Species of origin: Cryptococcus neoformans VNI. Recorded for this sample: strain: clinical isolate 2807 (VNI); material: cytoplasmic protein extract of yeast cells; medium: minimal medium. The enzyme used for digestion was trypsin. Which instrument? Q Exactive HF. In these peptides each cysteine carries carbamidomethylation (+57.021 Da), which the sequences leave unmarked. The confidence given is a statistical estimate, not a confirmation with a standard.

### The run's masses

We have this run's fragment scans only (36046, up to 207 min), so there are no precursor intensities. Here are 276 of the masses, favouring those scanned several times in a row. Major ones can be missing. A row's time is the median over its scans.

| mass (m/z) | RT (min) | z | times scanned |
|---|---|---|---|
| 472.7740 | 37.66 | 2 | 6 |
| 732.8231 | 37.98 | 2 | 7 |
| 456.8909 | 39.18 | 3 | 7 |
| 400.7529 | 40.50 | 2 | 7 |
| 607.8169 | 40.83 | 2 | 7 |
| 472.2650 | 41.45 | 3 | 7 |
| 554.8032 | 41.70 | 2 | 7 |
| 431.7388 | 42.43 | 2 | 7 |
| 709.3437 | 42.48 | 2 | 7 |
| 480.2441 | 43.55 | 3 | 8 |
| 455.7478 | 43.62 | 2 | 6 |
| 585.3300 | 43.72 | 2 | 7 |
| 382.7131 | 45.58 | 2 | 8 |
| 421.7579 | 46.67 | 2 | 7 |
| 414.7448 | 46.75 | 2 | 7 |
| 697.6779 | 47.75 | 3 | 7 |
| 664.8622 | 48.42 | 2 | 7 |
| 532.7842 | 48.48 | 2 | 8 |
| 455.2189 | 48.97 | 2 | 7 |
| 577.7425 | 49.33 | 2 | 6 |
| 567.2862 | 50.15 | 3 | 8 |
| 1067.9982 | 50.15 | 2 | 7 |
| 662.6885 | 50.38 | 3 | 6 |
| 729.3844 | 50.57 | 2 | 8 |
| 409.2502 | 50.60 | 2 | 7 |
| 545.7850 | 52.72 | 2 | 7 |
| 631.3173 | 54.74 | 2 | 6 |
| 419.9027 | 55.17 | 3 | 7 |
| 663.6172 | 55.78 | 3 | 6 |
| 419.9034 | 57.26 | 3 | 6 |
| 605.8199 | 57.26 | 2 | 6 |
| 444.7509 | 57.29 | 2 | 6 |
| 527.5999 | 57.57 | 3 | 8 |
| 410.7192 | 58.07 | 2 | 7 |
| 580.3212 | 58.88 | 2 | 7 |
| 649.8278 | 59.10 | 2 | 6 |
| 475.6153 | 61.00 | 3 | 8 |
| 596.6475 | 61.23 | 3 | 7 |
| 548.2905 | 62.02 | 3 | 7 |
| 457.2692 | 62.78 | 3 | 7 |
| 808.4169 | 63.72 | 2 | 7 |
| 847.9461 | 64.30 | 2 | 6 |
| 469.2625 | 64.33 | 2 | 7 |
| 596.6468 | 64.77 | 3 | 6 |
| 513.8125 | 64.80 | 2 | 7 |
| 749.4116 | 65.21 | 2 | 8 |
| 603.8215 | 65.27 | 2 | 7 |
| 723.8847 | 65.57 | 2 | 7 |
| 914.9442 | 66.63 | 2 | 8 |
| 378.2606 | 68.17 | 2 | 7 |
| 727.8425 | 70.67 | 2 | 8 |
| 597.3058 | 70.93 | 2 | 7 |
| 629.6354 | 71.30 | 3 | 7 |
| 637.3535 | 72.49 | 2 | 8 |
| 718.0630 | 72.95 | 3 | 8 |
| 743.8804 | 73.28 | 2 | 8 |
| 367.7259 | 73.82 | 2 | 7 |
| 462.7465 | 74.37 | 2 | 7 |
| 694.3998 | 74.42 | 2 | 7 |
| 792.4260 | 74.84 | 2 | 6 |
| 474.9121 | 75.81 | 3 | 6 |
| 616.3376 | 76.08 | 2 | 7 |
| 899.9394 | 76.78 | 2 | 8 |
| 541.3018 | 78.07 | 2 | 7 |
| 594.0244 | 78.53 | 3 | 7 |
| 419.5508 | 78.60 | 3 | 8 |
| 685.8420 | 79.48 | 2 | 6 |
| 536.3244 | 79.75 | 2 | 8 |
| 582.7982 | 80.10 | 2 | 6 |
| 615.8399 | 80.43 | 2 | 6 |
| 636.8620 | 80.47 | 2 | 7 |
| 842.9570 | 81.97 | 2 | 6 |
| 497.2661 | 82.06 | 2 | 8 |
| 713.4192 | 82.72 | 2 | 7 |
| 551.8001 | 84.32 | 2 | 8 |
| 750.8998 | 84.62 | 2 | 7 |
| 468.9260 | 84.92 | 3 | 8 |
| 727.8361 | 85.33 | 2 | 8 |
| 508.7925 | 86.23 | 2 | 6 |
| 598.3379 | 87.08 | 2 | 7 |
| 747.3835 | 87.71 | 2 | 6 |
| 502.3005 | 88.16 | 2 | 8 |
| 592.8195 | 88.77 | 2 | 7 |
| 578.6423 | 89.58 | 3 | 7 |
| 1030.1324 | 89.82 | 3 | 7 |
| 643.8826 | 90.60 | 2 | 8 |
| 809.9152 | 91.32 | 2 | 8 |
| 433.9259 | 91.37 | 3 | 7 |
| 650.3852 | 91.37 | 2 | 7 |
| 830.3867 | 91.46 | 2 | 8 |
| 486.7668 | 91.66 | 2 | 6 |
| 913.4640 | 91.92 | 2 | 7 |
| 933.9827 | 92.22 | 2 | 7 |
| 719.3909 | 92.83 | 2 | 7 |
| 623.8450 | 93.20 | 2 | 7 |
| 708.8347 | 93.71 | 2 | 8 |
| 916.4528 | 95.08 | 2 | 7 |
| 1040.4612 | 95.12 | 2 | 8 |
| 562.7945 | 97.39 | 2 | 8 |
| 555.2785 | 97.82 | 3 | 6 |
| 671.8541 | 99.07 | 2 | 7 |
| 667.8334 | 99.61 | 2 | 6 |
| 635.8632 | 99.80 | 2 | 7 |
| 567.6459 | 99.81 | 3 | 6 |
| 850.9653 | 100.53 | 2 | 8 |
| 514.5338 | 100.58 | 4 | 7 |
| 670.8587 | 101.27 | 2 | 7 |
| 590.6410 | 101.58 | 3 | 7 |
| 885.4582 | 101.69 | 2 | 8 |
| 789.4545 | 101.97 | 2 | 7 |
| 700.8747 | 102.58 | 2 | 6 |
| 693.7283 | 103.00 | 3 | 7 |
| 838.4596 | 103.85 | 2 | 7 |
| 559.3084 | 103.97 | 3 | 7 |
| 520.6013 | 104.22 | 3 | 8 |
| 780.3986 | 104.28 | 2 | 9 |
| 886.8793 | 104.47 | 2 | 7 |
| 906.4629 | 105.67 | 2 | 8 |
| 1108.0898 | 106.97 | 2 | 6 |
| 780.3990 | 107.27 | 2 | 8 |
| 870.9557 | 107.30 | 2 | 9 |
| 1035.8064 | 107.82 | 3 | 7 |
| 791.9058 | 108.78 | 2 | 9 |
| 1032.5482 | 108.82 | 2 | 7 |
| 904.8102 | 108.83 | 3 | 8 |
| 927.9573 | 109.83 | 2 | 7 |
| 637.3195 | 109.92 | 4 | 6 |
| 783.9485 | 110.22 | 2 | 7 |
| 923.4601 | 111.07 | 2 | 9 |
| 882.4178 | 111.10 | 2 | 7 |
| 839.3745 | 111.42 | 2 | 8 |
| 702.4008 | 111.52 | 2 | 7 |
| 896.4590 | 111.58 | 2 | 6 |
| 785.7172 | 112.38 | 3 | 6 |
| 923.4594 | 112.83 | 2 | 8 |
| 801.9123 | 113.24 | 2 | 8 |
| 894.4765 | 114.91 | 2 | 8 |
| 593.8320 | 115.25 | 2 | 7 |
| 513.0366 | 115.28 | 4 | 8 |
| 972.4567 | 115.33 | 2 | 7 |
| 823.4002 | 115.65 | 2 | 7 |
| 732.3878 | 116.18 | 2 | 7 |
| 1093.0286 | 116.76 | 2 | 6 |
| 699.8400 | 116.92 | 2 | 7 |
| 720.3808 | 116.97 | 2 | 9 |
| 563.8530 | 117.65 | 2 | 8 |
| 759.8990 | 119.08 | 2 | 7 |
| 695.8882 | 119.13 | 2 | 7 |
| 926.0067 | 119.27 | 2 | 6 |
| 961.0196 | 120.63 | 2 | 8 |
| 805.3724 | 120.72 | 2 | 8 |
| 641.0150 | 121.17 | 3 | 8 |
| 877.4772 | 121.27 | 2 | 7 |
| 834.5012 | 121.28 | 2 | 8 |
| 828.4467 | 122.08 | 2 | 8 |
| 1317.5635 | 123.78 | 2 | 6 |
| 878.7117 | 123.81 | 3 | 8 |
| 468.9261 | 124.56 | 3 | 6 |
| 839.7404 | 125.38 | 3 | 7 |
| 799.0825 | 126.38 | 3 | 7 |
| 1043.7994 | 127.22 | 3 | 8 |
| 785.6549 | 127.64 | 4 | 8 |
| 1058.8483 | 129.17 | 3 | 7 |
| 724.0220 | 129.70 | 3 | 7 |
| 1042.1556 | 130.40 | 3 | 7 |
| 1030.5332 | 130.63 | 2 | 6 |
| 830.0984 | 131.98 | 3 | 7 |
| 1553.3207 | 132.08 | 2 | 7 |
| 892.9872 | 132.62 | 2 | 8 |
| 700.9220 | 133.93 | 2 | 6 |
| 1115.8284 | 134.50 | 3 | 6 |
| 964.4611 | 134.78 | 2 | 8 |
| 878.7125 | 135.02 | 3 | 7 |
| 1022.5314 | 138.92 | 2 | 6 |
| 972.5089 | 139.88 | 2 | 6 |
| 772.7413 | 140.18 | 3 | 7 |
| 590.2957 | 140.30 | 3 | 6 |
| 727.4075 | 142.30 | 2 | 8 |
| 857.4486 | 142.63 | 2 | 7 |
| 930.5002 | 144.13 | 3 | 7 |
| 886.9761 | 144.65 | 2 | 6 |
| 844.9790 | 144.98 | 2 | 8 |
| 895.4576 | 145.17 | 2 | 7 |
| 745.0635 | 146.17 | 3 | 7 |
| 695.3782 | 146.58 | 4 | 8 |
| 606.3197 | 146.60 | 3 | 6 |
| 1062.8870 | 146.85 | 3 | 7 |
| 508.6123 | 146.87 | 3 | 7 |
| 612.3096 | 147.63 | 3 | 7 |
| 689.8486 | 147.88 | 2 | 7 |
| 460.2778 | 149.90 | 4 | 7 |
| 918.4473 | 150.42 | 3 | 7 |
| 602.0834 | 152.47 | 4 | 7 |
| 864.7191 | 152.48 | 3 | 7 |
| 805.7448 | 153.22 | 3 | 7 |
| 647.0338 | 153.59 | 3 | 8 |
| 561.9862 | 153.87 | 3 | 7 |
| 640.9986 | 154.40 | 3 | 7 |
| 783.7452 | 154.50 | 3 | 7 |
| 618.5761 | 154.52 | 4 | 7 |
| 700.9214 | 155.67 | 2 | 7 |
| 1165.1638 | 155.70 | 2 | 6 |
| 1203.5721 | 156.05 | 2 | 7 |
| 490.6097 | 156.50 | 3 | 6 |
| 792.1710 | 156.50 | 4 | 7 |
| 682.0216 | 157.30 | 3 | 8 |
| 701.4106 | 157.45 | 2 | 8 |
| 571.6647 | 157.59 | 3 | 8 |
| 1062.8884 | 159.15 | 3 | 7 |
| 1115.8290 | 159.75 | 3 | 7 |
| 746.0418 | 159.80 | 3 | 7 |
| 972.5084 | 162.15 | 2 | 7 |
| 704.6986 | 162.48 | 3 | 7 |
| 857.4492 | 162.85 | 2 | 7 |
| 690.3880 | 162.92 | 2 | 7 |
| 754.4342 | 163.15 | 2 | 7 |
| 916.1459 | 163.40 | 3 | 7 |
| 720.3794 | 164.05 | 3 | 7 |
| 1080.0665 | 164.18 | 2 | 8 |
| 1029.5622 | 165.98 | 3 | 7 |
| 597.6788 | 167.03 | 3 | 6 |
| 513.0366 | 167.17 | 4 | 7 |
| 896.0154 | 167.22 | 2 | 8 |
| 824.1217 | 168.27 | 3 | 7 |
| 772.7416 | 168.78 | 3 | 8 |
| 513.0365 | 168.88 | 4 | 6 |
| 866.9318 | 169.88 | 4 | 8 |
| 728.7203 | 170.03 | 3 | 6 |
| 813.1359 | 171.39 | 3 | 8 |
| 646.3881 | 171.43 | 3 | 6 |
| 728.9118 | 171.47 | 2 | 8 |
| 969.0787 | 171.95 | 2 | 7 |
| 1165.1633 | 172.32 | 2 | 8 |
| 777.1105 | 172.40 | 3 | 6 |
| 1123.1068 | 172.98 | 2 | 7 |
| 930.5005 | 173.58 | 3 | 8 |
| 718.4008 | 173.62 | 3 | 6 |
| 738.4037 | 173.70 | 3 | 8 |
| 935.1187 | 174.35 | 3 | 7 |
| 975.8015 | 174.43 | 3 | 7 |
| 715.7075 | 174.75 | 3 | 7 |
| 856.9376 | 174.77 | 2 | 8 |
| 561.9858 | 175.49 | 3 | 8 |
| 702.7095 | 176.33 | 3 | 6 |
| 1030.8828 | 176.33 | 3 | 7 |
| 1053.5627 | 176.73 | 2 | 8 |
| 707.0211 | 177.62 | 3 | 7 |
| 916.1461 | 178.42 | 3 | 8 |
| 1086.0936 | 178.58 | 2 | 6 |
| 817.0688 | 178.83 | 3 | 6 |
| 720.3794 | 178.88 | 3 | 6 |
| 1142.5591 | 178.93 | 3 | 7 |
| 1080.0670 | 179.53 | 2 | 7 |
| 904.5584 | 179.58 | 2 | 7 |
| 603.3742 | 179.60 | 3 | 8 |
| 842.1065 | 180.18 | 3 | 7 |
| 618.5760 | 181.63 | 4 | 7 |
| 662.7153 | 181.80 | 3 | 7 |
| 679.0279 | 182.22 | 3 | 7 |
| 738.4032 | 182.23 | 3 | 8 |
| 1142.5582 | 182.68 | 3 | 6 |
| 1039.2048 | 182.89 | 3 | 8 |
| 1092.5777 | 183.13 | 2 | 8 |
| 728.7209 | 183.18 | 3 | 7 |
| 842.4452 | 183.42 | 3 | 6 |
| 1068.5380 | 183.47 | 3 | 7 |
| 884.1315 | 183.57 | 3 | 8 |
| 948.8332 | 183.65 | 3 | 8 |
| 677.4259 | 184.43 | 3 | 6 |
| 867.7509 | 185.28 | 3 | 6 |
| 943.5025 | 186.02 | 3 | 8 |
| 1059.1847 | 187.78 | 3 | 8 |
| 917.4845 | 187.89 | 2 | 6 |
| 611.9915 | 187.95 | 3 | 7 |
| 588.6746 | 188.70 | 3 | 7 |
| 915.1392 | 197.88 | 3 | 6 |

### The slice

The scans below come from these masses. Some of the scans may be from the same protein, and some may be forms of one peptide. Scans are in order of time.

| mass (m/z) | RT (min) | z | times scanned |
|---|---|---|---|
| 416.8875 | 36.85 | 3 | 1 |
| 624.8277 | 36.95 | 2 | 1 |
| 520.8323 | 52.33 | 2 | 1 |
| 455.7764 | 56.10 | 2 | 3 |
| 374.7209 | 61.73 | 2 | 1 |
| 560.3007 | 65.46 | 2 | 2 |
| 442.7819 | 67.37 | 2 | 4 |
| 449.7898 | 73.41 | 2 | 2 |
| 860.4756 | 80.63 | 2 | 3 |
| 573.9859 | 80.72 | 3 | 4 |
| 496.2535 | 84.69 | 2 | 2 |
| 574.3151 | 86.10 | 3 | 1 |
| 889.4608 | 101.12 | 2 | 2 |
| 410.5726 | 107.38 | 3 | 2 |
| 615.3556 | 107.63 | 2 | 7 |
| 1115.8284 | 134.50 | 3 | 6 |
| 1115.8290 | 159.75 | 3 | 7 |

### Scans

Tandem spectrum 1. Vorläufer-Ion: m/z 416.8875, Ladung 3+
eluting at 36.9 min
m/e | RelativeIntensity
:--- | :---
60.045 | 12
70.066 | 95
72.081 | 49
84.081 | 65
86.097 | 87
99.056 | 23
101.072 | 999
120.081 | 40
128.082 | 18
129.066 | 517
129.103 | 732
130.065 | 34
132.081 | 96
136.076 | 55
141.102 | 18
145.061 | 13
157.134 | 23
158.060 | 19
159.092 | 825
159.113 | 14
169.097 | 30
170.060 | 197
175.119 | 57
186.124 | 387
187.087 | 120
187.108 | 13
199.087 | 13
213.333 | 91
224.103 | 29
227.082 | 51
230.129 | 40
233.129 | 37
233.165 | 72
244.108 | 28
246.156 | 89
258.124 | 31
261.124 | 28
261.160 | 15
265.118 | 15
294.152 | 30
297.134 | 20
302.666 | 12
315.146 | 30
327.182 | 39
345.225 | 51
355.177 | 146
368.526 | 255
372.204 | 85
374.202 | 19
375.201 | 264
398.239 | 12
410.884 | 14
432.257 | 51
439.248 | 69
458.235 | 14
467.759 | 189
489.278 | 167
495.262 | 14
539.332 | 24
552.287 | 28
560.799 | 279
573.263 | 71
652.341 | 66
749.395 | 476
Candidates, best first:
1) GAWGKPYGSVAR [99%]
Peak labels: a_2 101.072, imm(W) 159.092, b_2 129.066, y_7 749.395, int(GK) 186.124, y_10^2 560.799, y_7^2 375.201, y_9^2 467.759, y_5 489.278, imm(P) 70.066, y_2 246.156, int(WGK) 372.204, y_8^2 439.248, y_6 652.341, imm(K-NH3) 84.081, y_1 175.119, imm(Y) 136.076, y_3 345.225, y_4 432.257, imm(V) 72.081, int(AW-CO) 230.129, int(PY-CO) 233.129, int(AW) 258.124, int(SV-H2O) 169.097, b_3 315.146, y_10-NH3^2 552.287, int(WG) 244.108, int(PY) 261.124, b_3-H2O 297.134, y_10^3 374.202, int(SV-CO) 159.113, parent-H2O^3 410.884, int(GS) 145.061, int(SV) 187.108, imm(S) 60.045

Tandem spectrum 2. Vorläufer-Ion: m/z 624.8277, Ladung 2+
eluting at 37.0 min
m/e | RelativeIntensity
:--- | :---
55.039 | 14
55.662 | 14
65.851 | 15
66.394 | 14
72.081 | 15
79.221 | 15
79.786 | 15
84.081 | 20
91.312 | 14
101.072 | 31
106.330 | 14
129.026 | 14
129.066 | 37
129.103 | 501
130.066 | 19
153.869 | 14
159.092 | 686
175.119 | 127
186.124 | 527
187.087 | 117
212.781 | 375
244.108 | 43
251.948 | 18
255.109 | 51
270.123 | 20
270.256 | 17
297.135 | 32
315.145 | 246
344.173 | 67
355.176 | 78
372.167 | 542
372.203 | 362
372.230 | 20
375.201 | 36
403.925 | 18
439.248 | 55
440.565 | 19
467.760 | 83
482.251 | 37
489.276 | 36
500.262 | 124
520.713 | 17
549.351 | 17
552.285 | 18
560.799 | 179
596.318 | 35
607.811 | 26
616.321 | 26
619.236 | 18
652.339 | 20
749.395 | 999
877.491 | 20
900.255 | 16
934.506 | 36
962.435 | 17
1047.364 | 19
The same neutral mass as scan 1, at another charge and at about the same time. The peaks in common include that scan's y_1, y_5, y_6, y_7, y_7^2, y_8^2, y_9^2 and y_10^2.
Candidates, best first:
1) GAWGKPYGSVAR [99%]
Peak labels: y_7 749.395, imm(W) 159.092, b_4 372.167, int(GK) 186.124, int(WGK) 372.203, b_3 315.145, y_10^2 560.799, y_1 175.119, b_5 500.262, y_9^2 467.760, a_4 344.173, y_8^2 439.248, int(WG) 244.108, b_5-H2O 482.251, b_2 129.066, y_9 934.506, y_7^2 375.201, y_5 489.276, y_11^2 596.318, b_3-H2O 297.135, a_2 101.072, parent-NH3^2 616.321, y_8 877.491, y_6 652.339, imm(K-NH3) 84.081, y_10-NH3^2 552.285, imm(V) 72.081

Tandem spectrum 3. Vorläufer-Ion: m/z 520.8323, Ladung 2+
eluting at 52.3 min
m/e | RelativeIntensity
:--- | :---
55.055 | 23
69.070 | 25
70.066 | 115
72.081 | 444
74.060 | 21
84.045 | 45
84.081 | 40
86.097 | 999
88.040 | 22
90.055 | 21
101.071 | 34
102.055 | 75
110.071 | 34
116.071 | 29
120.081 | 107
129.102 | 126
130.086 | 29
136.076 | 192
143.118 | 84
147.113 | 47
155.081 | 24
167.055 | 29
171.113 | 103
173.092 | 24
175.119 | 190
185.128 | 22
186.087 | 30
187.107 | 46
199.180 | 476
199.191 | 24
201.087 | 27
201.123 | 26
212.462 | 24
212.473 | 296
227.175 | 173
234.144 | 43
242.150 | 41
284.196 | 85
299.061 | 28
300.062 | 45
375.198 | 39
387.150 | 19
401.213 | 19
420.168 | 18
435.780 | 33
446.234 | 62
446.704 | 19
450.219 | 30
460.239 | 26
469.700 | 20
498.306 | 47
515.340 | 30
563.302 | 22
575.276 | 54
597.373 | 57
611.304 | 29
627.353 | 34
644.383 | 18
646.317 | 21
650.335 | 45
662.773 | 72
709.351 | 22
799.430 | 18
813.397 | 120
Candidates, best first:
1) AVIIEALRR [95%]
Peak labels: imm(L/I) 86.097, imm(V) 72.081, y_1 175.119, b_2 171.113, b_3 284.196, a_2 143.118, imm(E) 102.055, imm(E-H2O) 84.045, y_5-NH3 627.353, y_7^2 435.780, y_4 515.340, int(EA) 201.087, int(EA-CO) 173.092, int(AL) 185.128, y_5 644.383
Likely co-fragmented peptide: IIYSLSESK (2+), giving y_1 147.113, b_2 227.175, y_2 234.144, y_4 450.219, y_5 563.302, y_6 650.335, y_7 813.397

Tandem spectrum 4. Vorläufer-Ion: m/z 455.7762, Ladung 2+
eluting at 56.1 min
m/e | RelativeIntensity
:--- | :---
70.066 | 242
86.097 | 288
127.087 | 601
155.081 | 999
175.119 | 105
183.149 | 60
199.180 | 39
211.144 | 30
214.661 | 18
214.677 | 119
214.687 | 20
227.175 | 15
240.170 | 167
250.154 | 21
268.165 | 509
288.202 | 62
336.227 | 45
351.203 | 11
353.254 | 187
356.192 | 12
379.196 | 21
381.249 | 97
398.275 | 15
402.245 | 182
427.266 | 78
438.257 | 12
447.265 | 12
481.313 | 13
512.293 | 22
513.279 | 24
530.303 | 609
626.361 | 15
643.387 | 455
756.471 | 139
Candidates, best first:
1) GPLLQNLR [99%]
Peak labels: b_2 155.081, y_4 530.303, a_2 127.087, b_3 268.165, y_5 643.387, imm(L/I) 86.097, imm(P) 70.066, a_4 353.254, y_3 402.245, a_3 240.170, y_6 756.471, y_1 175.119, b_4 381.249, y_7^2 427.266, y_2 288.202, int(PL-CO) 183.149, int(LL-CO) 199.180, int(PL) 211.144, y_4-NH3 513.279, y_4-H2O 512.293, b_3-H2O 250.154, int(LL) 227.175, y_5-NH3 626.361, parent-NH3^2 447.265, int(LQN) 356.192

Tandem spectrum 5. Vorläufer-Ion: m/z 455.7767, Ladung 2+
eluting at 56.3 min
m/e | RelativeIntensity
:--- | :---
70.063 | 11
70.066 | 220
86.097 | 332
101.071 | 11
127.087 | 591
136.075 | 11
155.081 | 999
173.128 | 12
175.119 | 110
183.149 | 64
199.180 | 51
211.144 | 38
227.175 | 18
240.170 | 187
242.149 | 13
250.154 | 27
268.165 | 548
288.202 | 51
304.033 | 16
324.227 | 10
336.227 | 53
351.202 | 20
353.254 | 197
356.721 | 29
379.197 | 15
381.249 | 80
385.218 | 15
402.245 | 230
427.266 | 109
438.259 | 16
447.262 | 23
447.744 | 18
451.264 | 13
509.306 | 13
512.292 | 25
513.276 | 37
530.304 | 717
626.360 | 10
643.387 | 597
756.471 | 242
The same precursor as scan 4 and at about the same time. Shared peaks include that scan's b_4, y_1, y_2, y_3, y_4, y_5, y_6 and y_7^2.
Candidates, best first:
1) GPLLQNLR [99%]
Peak labels: b_2 155.081, y_4 530.304, y_5 643.387, a_2 127.087, b_3 268.165, imm(L/I) 86.097, y_6 756.471, y_3 402.245, imm(P) 70.066, a_4 353.254, a_3 240.170, y_1 175.119, y_7^2 427.266, b_4 381.249, int(PL-CO) 183.149, y_2 288.202, int(LL-CO) 199.180, int(PL) 211.144, y_4-NH3 513.276, b_3-H2O 250.154, y_4-H2O 512.292, parent-NH3^2 447.262, int(LL) 227.175, y_3-NH3 385.218, b_5 509.306, int(LQ) 242.149, imm(Q) 101.071, y_5-NH3 626.360, int(PLL) 324.227

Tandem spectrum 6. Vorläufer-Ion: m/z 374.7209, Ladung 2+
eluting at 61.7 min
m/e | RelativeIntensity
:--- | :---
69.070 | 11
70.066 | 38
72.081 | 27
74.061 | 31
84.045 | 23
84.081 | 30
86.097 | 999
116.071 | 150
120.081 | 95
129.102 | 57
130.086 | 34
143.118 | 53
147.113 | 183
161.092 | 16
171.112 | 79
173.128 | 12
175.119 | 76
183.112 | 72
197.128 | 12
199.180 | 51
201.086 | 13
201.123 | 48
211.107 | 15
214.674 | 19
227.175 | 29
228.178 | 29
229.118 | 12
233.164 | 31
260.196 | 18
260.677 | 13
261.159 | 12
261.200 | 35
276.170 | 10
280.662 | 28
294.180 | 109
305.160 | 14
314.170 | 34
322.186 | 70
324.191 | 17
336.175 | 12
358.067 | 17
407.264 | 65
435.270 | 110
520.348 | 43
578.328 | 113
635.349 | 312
Candidates, best first: none found

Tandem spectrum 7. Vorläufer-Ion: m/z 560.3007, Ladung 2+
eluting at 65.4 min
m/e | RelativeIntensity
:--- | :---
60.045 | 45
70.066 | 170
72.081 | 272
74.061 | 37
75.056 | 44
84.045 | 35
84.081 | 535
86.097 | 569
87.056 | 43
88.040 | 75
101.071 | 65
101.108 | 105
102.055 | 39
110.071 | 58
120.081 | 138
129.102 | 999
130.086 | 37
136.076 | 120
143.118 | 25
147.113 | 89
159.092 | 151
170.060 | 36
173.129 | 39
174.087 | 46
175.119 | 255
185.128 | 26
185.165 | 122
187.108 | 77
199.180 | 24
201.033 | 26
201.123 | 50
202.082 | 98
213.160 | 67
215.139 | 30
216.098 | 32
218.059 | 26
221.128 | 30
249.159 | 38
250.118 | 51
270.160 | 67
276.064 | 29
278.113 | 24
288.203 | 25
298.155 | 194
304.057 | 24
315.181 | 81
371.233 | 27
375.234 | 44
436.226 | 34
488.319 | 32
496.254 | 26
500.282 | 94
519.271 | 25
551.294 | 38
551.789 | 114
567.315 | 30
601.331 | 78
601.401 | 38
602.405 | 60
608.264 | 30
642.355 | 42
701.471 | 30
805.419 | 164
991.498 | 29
Candidates, best first:
1) KWGFTPLDR [99%]
Peak labels: imm(L/I) 86.097, imm(K-NH3) 84.081, y_1 175.119, b_2-NH3 298.155, imm(P) 70.066, y_7 805.419, imm(W) 159.092, imm(F) 120.081, parent-NH3^2 551.789, a_1 101.108, y_4 500.282, b_2 315.181, y_5 601.331, imm(D) 88.040, parent-H2O^2 551.294, imm(T) 74.061, y_8 991.498, y_8^2 496.254, b_4 519.271

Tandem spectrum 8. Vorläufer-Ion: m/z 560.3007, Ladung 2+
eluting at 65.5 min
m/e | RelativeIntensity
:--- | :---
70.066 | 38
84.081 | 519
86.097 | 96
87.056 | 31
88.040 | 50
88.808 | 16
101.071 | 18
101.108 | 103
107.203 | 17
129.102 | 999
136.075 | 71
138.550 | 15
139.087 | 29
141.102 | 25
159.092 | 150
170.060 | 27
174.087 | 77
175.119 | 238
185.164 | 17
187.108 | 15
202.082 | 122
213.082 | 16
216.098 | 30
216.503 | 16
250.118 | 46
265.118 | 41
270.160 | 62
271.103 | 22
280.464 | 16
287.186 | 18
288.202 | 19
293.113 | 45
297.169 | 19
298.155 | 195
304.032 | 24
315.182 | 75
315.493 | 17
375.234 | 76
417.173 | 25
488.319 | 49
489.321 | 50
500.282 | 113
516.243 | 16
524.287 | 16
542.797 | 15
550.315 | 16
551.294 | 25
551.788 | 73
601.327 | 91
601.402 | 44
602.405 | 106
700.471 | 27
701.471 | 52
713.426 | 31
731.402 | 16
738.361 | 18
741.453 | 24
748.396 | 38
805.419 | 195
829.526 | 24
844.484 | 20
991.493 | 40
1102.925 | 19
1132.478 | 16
Same precursor as scan 7 and at about the same time. The peaks in common include scan 7's b_2, y_1, y_4, y_5, y_7 and y_8.
Candidates, best first:
1) KWGFTPLDR [99%]
Peak labels: imm(K-NH3) 84.081, y_1 175.119, b_2-NH3 298.155, y_7 805.419, imm(W) 159.092, y_4 500.282, a_1 101.108, imm(L/I) 86.097, y_5 601.327, b_2 315.182, parent-NH3^2 551.788, imm(D) 88.040, y_8 991.493, y_6 748.396, imm(P) 70.066, parent-H2O^2 551.294, b_2-H2O 297.169, a_2 287.186

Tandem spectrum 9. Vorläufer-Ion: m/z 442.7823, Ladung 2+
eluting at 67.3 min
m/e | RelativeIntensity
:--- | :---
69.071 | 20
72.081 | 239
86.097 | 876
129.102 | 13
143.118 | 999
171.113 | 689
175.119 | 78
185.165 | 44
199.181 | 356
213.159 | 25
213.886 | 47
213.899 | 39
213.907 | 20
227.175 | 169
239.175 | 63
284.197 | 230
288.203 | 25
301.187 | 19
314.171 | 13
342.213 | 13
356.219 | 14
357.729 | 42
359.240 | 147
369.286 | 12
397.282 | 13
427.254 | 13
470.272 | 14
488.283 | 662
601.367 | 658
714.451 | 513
Against scan 3, this peptide measures about 156.10 Da lighter. The peaks in common include scan 3's b_2, b_3 and y_1. Shifted by that mass, divided by the ion's charge: scan 3's y_4 to 359.240 (y_3 here), y_5 to 488.283 (y_4 here), y_7^2 to 357.729 (y_6^2 here).
Candidates, best first:
1) AVIIEALR [99%]
Peak labels: a_2 143.118, imm(L/I) 86.097, b_2 171.113, y_4 488.283, y_5 601.367, y_6 714.451, int(II-CO) 199.181, imm(V) 72.081, b_3 284.197, int(II) 227.175, y_3 359.240, y_1 175.119, int(VI-CO) 185.165, y_6^2 357.729, y_2 288.203, int(VI) 213.159, y_5^2 301.187, y_4-H2O 470.272, int(IIE) 356.219, int(IIEA) 427.254, b_4 397.282, int(IEA) 314.171, y_3-NH3 342.213, a_4 369.286

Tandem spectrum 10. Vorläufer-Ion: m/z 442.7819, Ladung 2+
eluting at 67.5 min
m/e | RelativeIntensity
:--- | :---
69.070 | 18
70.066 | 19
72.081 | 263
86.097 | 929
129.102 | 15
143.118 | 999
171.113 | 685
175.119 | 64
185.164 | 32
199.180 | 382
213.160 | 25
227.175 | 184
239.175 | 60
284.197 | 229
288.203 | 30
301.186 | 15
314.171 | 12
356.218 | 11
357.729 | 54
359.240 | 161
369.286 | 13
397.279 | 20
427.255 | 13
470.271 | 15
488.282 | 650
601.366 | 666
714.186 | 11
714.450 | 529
The same precursor as scan 9 and at about the same time. Recurring here: that scan's y_1, y_2, y_3, y_4, y_5, y_5^2, y_6 and y_6^2.
Candidates, best first:
1) AVIIEALR [99%]
Peak labels: a_2 143.118, imm(L/I) 86.097, b_2 171.113, y_5 601.366, y_4 488.282, y_6 714.450, int(II-CO) 199.180, imm(V) 72.081, b_3 284.197, int(II) 227.175, y_3 359.240, y_1 175.119, y_6^2 357.729, int(VI-CO) 185.164, y_2 288.203, int(VI) 213.160, b_4 397.279, y_4-H2O 470.271, y_5^2 301.186, a_4 369.286, int(IIEA) 427.255, int(IEA) 314.171, int(IIE) 356.218

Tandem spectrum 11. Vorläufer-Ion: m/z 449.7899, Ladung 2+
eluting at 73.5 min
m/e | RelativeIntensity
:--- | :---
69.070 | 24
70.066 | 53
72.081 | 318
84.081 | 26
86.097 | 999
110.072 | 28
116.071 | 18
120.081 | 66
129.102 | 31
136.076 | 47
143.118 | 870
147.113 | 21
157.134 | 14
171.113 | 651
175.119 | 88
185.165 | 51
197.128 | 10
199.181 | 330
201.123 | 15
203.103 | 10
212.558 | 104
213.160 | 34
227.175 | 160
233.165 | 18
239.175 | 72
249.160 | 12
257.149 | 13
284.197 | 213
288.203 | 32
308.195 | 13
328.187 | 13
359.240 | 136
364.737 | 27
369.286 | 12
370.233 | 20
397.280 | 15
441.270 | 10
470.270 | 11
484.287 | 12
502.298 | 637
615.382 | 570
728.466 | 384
Against scan 9, this peptide measures about 14.02 Da heavier. Recurring here: that scan's b_2, b_3, b_4, y_1, y_2 and y_3. Moved by the same mass, divided by the ion's charge: scan 9's y_4 to 502.298, y_5 to 615.382, y_5^2 to 308.195, y_6 to 728.466, y_6^2 to 364.737.
Candidates, best first:
1) AVIIE[Methyl]ALR [90%]
Peak labels: imm(L/I) 86.097, a_2 143.118, b_2 171.113, y_4 502.298, y_5 615.382, y_6 728.466, int(II-CO) 199.181, imm(V) 72.081, b_3 284.197, int(II) 227.175, y_3 359.240, y_1 175.119, int(VI-CO) 185.165, int(VI) 213.160, y_2 288.203, y_6^2 364.737, int(IIE[Methyl]) 370.233, b_4 397.280, y_5^2 308.195, int(IE[Methyl]) 257.149, int(IE[Methyl]A) 328.187, y_4-H2O 484.287, a_4 369.286, int(IIE[Methyl]A) 441.270

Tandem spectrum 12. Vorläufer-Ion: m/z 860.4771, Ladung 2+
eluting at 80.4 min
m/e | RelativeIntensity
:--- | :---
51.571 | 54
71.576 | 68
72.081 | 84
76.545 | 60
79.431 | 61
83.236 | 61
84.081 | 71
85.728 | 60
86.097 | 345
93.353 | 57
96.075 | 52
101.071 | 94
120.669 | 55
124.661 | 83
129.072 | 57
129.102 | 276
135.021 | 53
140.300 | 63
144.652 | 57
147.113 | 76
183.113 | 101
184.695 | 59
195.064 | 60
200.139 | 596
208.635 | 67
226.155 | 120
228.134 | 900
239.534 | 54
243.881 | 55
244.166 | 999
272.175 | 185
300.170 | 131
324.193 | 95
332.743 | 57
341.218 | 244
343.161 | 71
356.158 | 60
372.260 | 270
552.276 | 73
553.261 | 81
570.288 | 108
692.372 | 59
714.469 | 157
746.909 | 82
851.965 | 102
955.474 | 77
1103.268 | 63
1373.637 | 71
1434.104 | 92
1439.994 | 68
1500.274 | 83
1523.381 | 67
Candidates, best first:
1) QVINDGAYVQFLKPK [90%]
Peak labels: y_2 244.166, b_2 228.134, a_2 200.139, imm(L/I) 86.097, y_1-H2O 129.102, y_3 372.260, b_3 341.218, y_2-H2O 226.155, b_5 570.288, parent-NH3^2 851.965, b_3-NH3 324.193, a_1 101.071, imm(V) 72.081, y_13^2 746.909, b_5-NH3 553.261, y_1 147.113, b_5-H2O 552.276, imm(K-NH3) 84.081, int(IND) 343.161

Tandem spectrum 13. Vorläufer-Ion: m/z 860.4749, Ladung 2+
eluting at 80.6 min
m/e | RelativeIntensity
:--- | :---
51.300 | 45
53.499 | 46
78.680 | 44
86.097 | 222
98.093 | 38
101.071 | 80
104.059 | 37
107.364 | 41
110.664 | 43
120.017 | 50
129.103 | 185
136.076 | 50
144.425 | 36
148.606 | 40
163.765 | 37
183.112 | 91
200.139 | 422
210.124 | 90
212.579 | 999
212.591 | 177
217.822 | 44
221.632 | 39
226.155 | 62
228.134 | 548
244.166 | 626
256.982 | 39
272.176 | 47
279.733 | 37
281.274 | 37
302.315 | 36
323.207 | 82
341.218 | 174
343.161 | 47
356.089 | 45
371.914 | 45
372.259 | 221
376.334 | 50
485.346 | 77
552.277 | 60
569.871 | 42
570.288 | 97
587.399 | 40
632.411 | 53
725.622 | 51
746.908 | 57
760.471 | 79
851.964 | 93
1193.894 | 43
Same precursor as scan 12 and at about the same time. Recurring here: that scan's b_2, b_3, b_5, y_2, y_3 and y_13^2.
Candidates, best first:
1) QVINDGAYVQFLKPK [99%]
Peak labels: y_2 244.166, b_2 228.134, a_2 200.139, imm(L/I) 86.097, y_3 372.259, y_1-H2O 129.103, b_3 341.218, b_5 570.288, parent-NH3^2 851.964, b_2-H2O 210.124, b_3-H2O 323.207, a_1 101.071, y_6 760.471, y_4 485.346, y_2-H2O 226.155, b_5-H2O 552.277, y_13^2 746.908, y_5 632.411, imm(Y) 136.076, int(IND) 343.161

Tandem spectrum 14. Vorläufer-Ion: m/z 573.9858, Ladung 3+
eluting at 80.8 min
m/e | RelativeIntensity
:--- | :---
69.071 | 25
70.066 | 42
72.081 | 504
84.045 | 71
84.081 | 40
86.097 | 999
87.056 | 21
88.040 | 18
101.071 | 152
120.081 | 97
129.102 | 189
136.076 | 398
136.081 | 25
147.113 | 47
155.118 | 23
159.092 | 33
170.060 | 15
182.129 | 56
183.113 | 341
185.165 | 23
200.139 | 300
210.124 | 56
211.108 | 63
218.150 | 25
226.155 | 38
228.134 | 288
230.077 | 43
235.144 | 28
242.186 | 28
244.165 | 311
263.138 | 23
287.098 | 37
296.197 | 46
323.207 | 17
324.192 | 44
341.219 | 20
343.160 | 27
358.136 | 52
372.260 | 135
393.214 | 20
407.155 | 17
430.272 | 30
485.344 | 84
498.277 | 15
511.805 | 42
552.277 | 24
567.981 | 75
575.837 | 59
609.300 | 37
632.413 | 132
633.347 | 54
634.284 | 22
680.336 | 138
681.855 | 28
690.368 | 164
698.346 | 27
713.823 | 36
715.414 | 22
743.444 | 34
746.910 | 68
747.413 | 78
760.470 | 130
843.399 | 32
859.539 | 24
Same neutral mass as scan 13, at another charge and at about the same time. Recurring here: scan 13's b_2, b_3, y_2, y_3, y_4, y_5, y_6 and y_13^2.
Candidates, best first:
1) QVINDGAYVQFLKPK [99%]
Peak labels: imm(L/I) 86.097, imm(V) 72.081, imm(Y) 136.076, y_2 244.165, a_2 200.139, b_2 228.134, y_1-H2O 129.102, y_12^2 690.368, a_1 101.071, b_7-H2O 680.336, y_3 372.260, y_5 632.413, y_6 760.470, imm(F) 120.081, y_4 485.344, y_13^2 M+1 747.413, parent-H2O^3 567.981, imm(Q-NH3) 84.045, y_13^2 746.910, b_2-NH3 211.108, y_10^2 575.837, b_2-H2O 210.124, y_11^2 633.347, int(NDGA) 358.136, y_1 147.113, b_3-NH3 324.192, int(ND) 230.077, y_8^2 511.805, imm(P) 70.066, imm(K-NH3) 84.081, y_2-H2O 226.155, int(NDG) 287.098, b_6-H2O 609.300, y_6-NH3 743.444, b_8-H2O 843.399, y_7^2 430.272, int(YV-CO) 235.144, int(LK) 242.186, y_12-NH3^2 681.855, int(IND) 343.160, b_7 698.346, b_5-H2O 552.277, y_7 859.539, int(YV) 263.138, imm(N) 87.056, b_3 341.219, imm(D) 88.040, b_3-H2O 323.207, int(DGAY) 407.155, y_13^3 498.277

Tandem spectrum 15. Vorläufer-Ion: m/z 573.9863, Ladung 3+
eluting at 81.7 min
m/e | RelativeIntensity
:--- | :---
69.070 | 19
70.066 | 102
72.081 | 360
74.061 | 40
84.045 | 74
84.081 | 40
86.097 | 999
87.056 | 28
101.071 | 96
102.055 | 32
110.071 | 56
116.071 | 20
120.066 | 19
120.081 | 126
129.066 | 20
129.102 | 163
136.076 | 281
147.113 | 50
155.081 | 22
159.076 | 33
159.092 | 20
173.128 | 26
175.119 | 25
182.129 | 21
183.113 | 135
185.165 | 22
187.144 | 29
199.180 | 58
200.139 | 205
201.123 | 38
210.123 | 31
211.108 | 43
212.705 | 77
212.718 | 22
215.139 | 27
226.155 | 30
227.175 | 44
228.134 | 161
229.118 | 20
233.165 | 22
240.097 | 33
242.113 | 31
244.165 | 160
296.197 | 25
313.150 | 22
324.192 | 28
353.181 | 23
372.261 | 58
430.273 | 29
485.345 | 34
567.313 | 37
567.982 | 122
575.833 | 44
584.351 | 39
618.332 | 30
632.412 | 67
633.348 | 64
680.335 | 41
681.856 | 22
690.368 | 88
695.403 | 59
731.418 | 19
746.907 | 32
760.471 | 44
Same precursor as scan 14. Shared peaks include scan 14's y_4, y_5, y_6, y_7^2, y_10^2, y_11^2, y_12^2 and y_13^2.
Candidates, best first:
1) QVINDGAYVQFLKPK [99%]
Peak labels: imm(L/I) 86.097, imm(V) 72.081, imm(Y) 136.076, a_2 200.139, y_1-H2O 129.102, b_2 228.134, y_2 244.165, imm(F) 120.081, parent-H2O^3 567.982, imm(P) 70.066, a_1 101.071, y_12^2 690.368, imm(Q-NH3) 84.045, y_5 632.412, y_11^2 633.348, y_3 372.261, y_1 147.113, y_10^2 575.833, y_6 760.471, b_2-NH3 211.108, b_7-H2O 680.335, imm(K-NH3) 84.081, y_1^2 74.061, y_4 485.345, y_13^2 746.907, b_2-H2O 210.123, y_2-H2O 226.155, y_7^2 430.273, imm(N) 87.056, b_3-NH3 324.192, y_12-NH3^2 681.856, int(GA) 129.066

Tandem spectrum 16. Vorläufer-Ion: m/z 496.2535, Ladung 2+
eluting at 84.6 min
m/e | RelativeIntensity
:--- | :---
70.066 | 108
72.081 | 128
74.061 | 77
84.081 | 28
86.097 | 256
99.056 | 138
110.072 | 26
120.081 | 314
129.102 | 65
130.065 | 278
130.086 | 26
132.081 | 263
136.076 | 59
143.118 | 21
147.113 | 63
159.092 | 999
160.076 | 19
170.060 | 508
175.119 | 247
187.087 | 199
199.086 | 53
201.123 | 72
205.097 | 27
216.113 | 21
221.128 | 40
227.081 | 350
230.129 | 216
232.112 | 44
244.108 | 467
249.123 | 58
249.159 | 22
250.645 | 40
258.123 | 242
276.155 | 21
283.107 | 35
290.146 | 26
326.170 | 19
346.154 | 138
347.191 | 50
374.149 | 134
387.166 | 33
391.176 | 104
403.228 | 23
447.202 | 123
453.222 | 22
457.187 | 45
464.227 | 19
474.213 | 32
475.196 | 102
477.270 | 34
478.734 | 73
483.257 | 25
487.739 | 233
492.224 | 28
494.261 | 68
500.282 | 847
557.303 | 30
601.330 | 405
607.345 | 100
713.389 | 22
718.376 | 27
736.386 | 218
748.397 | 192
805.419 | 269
Against scan 7, the neutral mass is about 128.09 Da lighter. The peaks in common include that scan's y_1, y_4, y_5 and y_7. Moved by the same mass: scan 7's b_4 to 391.176 (b_3 here).
Candidates, best first:
1) WGFTPLDR [99%]
Peak labels: imm(W) 159.092, y_4 500.282, b_2 244.108, y_5 601.330, imm(F) 120.081, y_7 805.419, imm(L/I) 86.097, y_1 175.119, parent-NH3^2 487.739, y_6 748.397, imm(P) 70.066, b_3 391.176, imm(T) 74.061, int(FT) 249.123, int(FT-CO) 221.128, y_4^2 250.645, b_4-H2O 474.213, b_4 492.224, int(GF) 205.097, y_2 290.146, y_4-NH3 483.257, y_3 403.228, a_2 216.113, a_4 464.227, int(PLD) 326.170

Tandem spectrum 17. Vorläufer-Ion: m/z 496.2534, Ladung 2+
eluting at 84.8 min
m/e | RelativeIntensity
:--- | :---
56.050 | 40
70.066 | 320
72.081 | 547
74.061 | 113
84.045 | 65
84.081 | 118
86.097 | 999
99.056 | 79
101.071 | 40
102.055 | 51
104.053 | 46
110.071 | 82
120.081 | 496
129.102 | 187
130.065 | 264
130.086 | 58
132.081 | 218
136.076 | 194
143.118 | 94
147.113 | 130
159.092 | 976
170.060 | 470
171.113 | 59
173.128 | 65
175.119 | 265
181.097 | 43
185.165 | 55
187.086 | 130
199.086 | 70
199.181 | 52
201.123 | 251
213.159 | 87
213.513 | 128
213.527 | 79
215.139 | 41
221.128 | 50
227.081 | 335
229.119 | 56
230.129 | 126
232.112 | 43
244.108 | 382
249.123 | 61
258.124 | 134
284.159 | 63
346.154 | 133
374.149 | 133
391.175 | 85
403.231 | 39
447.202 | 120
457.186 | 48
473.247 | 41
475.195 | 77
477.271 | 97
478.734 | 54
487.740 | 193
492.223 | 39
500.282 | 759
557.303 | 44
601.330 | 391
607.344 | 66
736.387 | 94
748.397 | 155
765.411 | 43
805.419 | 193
The same precursor as scan 16 and at about the same time. Shared peaks include scan 16's b_3, b_4, y_1, y_3, y_4, y_5, y_6 and y_7.
Candidates, best first:
1) WGFTPLDR [99%]
Peak labels: imm(L/I) 86.097, imm(W) 159.092, y_4 500.282, imm(F) 120.081, y_5 601.330, b_2 244.108, imm(P) 70.066, y_1 175.119, int(LD-CO) 201.123, y_7 805.419, parent-NH3^2 487.740, y_6 748.397, imm(T) 74.061, b_3 391.175, int(FT) 249.123, int(LD) 229.119, int(FT-CO) 221.128, y_3 403.231, b_4 492.223

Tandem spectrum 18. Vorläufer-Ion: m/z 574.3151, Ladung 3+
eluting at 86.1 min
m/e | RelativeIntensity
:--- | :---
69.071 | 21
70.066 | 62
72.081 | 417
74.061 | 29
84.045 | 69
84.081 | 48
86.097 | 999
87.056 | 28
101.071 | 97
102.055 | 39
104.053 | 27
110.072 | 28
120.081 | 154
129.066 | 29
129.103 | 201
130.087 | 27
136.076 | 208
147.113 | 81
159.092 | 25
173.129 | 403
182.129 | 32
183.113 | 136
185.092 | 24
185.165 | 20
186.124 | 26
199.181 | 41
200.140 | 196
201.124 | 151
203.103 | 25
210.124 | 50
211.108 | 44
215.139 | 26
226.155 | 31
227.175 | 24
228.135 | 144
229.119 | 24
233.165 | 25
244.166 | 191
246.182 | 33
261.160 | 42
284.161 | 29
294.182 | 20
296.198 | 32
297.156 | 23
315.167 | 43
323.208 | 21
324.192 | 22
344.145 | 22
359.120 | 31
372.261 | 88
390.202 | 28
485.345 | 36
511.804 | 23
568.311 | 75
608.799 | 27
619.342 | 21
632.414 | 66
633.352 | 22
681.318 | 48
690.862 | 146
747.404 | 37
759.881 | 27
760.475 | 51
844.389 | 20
Compared with scan 12, the neutral mass is about 0.98 Da heavier. Recurring here: that scan's b_2, y_1, y_2 and y_3. Moved by the same mass, divided by the ion's charge: that scan's y_13^2 to 747.404.
Candidates, best first:
1) QVIN[Deamidated]DGAYVQFLKPK [98%]
Peak labels: imm(L/I) 86.097, imm(V) 72.081, imm(Y) 136.076, y_1-H2O 129.103, a_2 200.140, y_2 244.166, imm(F) 120.081, int(IN[Deamidated]-CO) 201.124, y_12^2 690.862, b_2 228.135, a_1 101.071, y_3 372.261, y_1 147.113, parent-H2O^3 568.311, imm(Q-NH3) 84.045, y_5 632.414, imm(P) 70.066, y_6 760.475, b_2-H2O 210.124, imm(K-NH3) 84.081, b_7-H2O 681.318, b_2-NH3 211.108, int(FL) 261.160, y_13^2 747.404, y_4 485.345, int(N[Deamidated]DGA) 359.120, y_2-H2O 226.155, int(GA) 129.066, y_1^2 74.061, y_1-NH3 130.087, int(FL-CO) 233.165, int(IN[Deamidated]) 229.119, y_8^2 511.804, int(IN[Deamidated]D) 344.145, y_11^2 633.352, b_3-NH3 324.192, b_3-H2O 323.208, b_8-H2O 844.389

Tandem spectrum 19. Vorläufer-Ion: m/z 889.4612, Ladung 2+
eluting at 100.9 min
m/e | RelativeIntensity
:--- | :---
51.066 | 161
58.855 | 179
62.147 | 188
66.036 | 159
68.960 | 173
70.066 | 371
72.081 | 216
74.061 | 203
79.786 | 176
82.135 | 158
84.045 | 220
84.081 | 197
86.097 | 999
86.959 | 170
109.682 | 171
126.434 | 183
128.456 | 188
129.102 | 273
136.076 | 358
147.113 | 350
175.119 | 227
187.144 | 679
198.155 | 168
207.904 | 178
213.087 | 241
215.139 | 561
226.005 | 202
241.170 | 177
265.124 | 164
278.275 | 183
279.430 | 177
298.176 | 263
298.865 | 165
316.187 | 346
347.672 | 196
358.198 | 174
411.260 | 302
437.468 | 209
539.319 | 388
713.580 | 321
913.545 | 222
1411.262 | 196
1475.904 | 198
Candidates, best first: unassigned

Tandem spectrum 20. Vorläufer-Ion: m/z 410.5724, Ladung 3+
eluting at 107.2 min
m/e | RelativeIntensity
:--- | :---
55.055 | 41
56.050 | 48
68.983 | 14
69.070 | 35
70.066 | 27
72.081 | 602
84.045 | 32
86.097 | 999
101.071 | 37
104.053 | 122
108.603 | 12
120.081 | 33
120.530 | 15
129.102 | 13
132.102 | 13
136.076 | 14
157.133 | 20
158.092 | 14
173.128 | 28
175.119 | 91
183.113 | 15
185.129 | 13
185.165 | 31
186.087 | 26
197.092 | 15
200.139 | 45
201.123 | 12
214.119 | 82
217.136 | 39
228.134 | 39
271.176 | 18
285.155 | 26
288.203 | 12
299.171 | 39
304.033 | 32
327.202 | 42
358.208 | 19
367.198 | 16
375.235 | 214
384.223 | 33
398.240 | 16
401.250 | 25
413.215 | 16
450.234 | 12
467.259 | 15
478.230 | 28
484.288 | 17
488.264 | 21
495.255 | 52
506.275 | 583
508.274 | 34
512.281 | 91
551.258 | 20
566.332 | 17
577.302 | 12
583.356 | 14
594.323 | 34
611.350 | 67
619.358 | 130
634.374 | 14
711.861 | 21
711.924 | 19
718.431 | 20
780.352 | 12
Candidates, best first:
1) VNIGQVIMSIR [99%]
Peak labels: imm(L/I) 86.097, imm(V) 72.081, y_4 506.275, y_3 375.235, y_5 619.358, imm(M) 104.053, y_1 175.119, b_5 512.281, b_2 214.119, b_6 611.350, b_5-NH3 495.255, int(NI-CO) 200.139, b_3 327.202, int(IGQ) 299.171, int(NI) 228.134, imm(Q) 101.071, b_6-NH3 594.323, b_4 384.223, imm(Q-NH3) 84.045, int(SI-CO) 173.128, int(GQ) 186.087, int(NIG) 285.155, y_4-H2O 488.264, y_6 718.431, y_3-NH3 358.208, y_2-NH3 271.176, a_5 484.288, int(IGQV) 398.240, b_4-NH3 367.198, int(NIGQ) 413.215, int(SI-H2O) 183.113, b_2-NH3 197.092, a_6 583.356, y_1-NH3 158.092, int(SI) 201.123, y_2 288.203

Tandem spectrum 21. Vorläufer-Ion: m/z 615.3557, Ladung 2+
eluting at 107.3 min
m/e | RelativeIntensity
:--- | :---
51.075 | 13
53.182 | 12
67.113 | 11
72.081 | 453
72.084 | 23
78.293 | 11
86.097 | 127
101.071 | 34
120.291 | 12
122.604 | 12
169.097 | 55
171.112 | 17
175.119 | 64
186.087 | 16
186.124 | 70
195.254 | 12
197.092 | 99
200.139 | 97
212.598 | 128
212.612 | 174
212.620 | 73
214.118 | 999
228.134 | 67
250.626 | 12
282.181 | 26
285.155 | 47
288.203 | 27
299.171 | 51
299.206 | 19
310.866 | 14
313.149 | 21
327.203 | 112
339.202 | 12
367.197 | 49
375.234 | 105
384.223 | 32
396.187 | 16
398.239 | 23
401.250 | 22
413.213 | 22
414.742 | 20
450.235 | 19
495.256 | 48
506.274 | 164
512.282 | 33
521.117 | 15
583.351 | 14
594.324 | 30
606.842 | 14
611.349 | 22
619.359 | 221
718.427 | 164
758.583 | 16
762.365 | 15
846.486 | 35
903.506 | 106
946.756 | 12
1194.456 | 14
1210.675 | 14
The same neutral mass as scan 20, at another charge and at about the same time. Shared peaks include scan 20's b_5, b_6, y_1, y_2, y_3, y_4, y_5 and y_6.
Candidates, best first:
1) VNIGQVIMSIR [99%]
Peak labels: b_2 214.118, imm(V) 72.081, y_5 619.359, y_6 718.427, y_4 506.274, imm(L/I) 86.097, b_3 327.203, y_8 903.506, y_3 375.234, b_2-NH3 197.092, int(NI-CO) 200.139, a_2 186.124, int(NI) 228.134, y_1 175.119, int(IGQ) 299.171, b_4-NH3 367.197, b_5-NH3 495.256, int(NIG) 285.155, y_7 846.486, imm(Q) 101.071, b_5 512.282, b_4 384.223, b_6-NH3 594.324, y_2 288.203, int(IGQV) 398.239, b_6 611.349, int(NIGQ) 413.213, y_7-H2O^2 414.742, a_3 299.206, int(IG) 171.112, int(GQ) 186.087, a_6 583.351, parent-NH3^2 606.842

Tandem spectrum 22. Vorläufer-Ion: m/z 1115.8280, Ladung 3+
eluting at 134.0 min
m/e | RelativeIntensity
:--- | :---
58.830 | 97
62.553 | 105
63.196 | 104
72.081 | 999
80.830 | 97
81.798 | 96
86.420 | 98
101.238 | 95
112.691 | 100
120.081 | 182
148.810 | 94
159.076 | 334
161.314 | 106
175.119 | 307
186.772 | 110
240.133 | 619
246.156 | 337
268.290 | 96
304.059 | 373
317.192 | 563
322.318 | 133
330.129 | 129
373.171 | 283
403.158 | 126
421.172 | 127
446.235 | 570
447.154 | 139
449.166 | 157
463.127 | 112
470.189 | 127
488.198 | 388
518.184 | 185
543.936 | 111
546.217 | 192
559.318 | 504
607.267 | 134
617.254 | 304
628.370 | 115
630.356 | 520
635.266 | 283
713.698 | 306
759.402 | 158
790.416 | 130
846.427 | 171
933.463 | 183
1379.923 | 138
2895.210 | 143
Candidates, best first:
1) ASVDDFPFCCHLVSDEYEQLSSEALEAAR [90%]
Peak labels: imm(V) 72.081, b_3-H2O 240.133, y_4 446.235, y_3 317.192, y_6 630.356, y_5 559.318, b_5 488.198, y_2 246.156, b_2 159.076, y_1 175.119, b_6-H2O 617.254, b_6 635.266, b_4 373.171, y_9 933.463, imm(F) 120.081, y_8 846.427, y_7 759.402, a_6 607.267, int(VDD) 330.129, b_5-H2O 470.189, int(YEQ) 421.172, int(YEQ-H2O) 403.158

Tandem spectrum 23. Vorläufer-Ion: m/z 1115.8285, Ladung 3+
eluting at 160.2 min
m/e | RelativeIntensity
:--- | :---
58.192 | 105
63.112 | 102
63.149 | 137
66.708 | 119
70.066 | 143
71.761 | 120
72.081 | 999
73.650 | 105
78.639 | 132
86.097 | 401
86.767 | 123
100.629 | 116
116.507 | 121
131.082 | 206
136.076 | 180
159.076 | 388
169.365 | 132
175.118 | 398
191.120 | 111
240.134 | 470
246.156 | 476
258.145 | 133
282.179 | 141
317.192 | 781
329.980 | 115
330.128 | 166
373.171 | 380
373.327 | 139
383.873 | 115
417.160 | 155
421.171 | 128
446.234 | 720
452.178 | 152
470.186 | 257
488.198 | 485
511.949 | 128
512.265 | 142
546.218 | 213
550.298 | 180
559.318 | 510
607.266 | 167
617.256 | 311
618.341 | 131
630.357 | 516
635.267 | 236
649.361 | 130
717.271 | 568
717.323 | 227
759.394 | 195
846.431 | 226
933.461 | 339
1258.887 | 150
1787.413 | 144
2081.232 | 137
Same precursor as scan 22, but 26 min later. Shared peaks include that scan's y_2, y_3, y_4, y_5, y_6, y_7, y_8 and y_9.
Candidates, best first:
1) ASVDDFPFCCHLVSDEYEQLSSEALEAAR [99%]
Peak labels: imm(V) 72.081, y_3 317.192, y_4 446.234, y_6 630.357, y_5 559.318, b_5 488.198, y_2 246.156, b_3-H2O 240.134, imm(L/I) 86.097, y_1 175.118, b_2 159.076, b_4 373.171, y_9 933.461, b_6-H2O 617.256, b_5-H2O 470.186, b_6 635.267, y_8 846.431, a_2 131.082, y_7 759.394, imm(Y) 136.076, int(VDD) 330.128, int(SVDD) 417.160, imm(P) 70.066, b_3 258.145, int(YEQ) 421.171

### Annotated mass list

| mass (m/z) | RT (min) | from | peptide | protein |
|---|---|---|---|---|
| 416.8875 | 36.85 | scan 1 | GAWGKPYGSVAR | Large subunit ribosomal protein L10-like (J9VKV8) |
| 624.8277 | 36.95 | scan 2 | GAWGKPYGSVAR | Large subunit ribosomal protein L10-like (J9VKV8) |
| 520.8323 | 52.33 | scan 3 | AVIIEALRR | Large subunit ribosomal protein L10-like (J9VKV8) |
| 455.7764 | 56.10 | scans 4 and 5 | GPLLQNLR | Large subunit ribosomal protein L10-like (J9VKV8) |
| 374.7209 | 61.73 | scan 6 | unlabelled | - |
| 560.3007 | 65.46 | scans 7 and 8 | KWGFTPLDR | Large subunit ribosomal protein L10-like (J9VKV8) |
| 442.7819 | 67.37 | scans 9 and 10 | AVIIEALR | Large subunit ribosomal protein L10-like (J9VKV8) |
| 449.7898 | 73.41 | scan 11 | AVIIE[Methyl]ALR | Large subunit ribosomal protein L10-like (J9VKV8) |
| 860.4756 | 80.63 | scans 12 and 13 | QVINDGAYVQFLKPK | Large subunit ribosomal protein L10-like (J9VKV8) |
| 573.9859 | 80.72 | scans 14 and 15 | QVINDGAYVQFLKPK | Large subunit ribosomal protein L10-like (J9VKV8) |
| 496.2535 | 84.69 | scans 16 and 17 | WGFTPLDR | Large subunit ribosomal protein L10-like (J9VKV8) |
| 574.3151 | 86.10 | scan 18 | QVIN[Deamidated]DGAYVQFLKPK | Large subunit ribosomal protein L10-like (J9VKV8) |
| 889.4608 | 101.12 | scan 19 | unlabelled | - |
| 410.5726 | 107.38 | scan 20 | VNIGQVIMSIR | Large subunit ribosomal protein L10-like (J9VKV8) |
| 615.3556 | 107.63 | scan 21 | VNIGQVIMSIR | Large subunit ribosomal protein L10-like (J9VKV8) |
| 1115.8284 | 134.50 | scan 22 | ASVDDFPFCCHLVSDEYEQLSSEALEAAR | Large subunit ribosomal protein L10-like (J9VKV8) |
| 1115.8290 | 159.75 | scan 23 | ASVDDFPFCCHLVSDEYEQLSSEALEAAR | Large subunit ribosomal protein L10-like (J9VKV8) |

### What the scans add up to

- Scans 1, 2, 3, 4, 5, 7, 8, 9, 10, 11, 12, 13, 14, 15, 16, 17, 18, 20, 21, 22 and 23: 9 peptides of Large subunit ribosomal protein L10-like (CNAG_03739, J9VKV8). These scans cover residues 41-69, 117-139, 146-154, 170-178 and 189-211 of its 216 residues.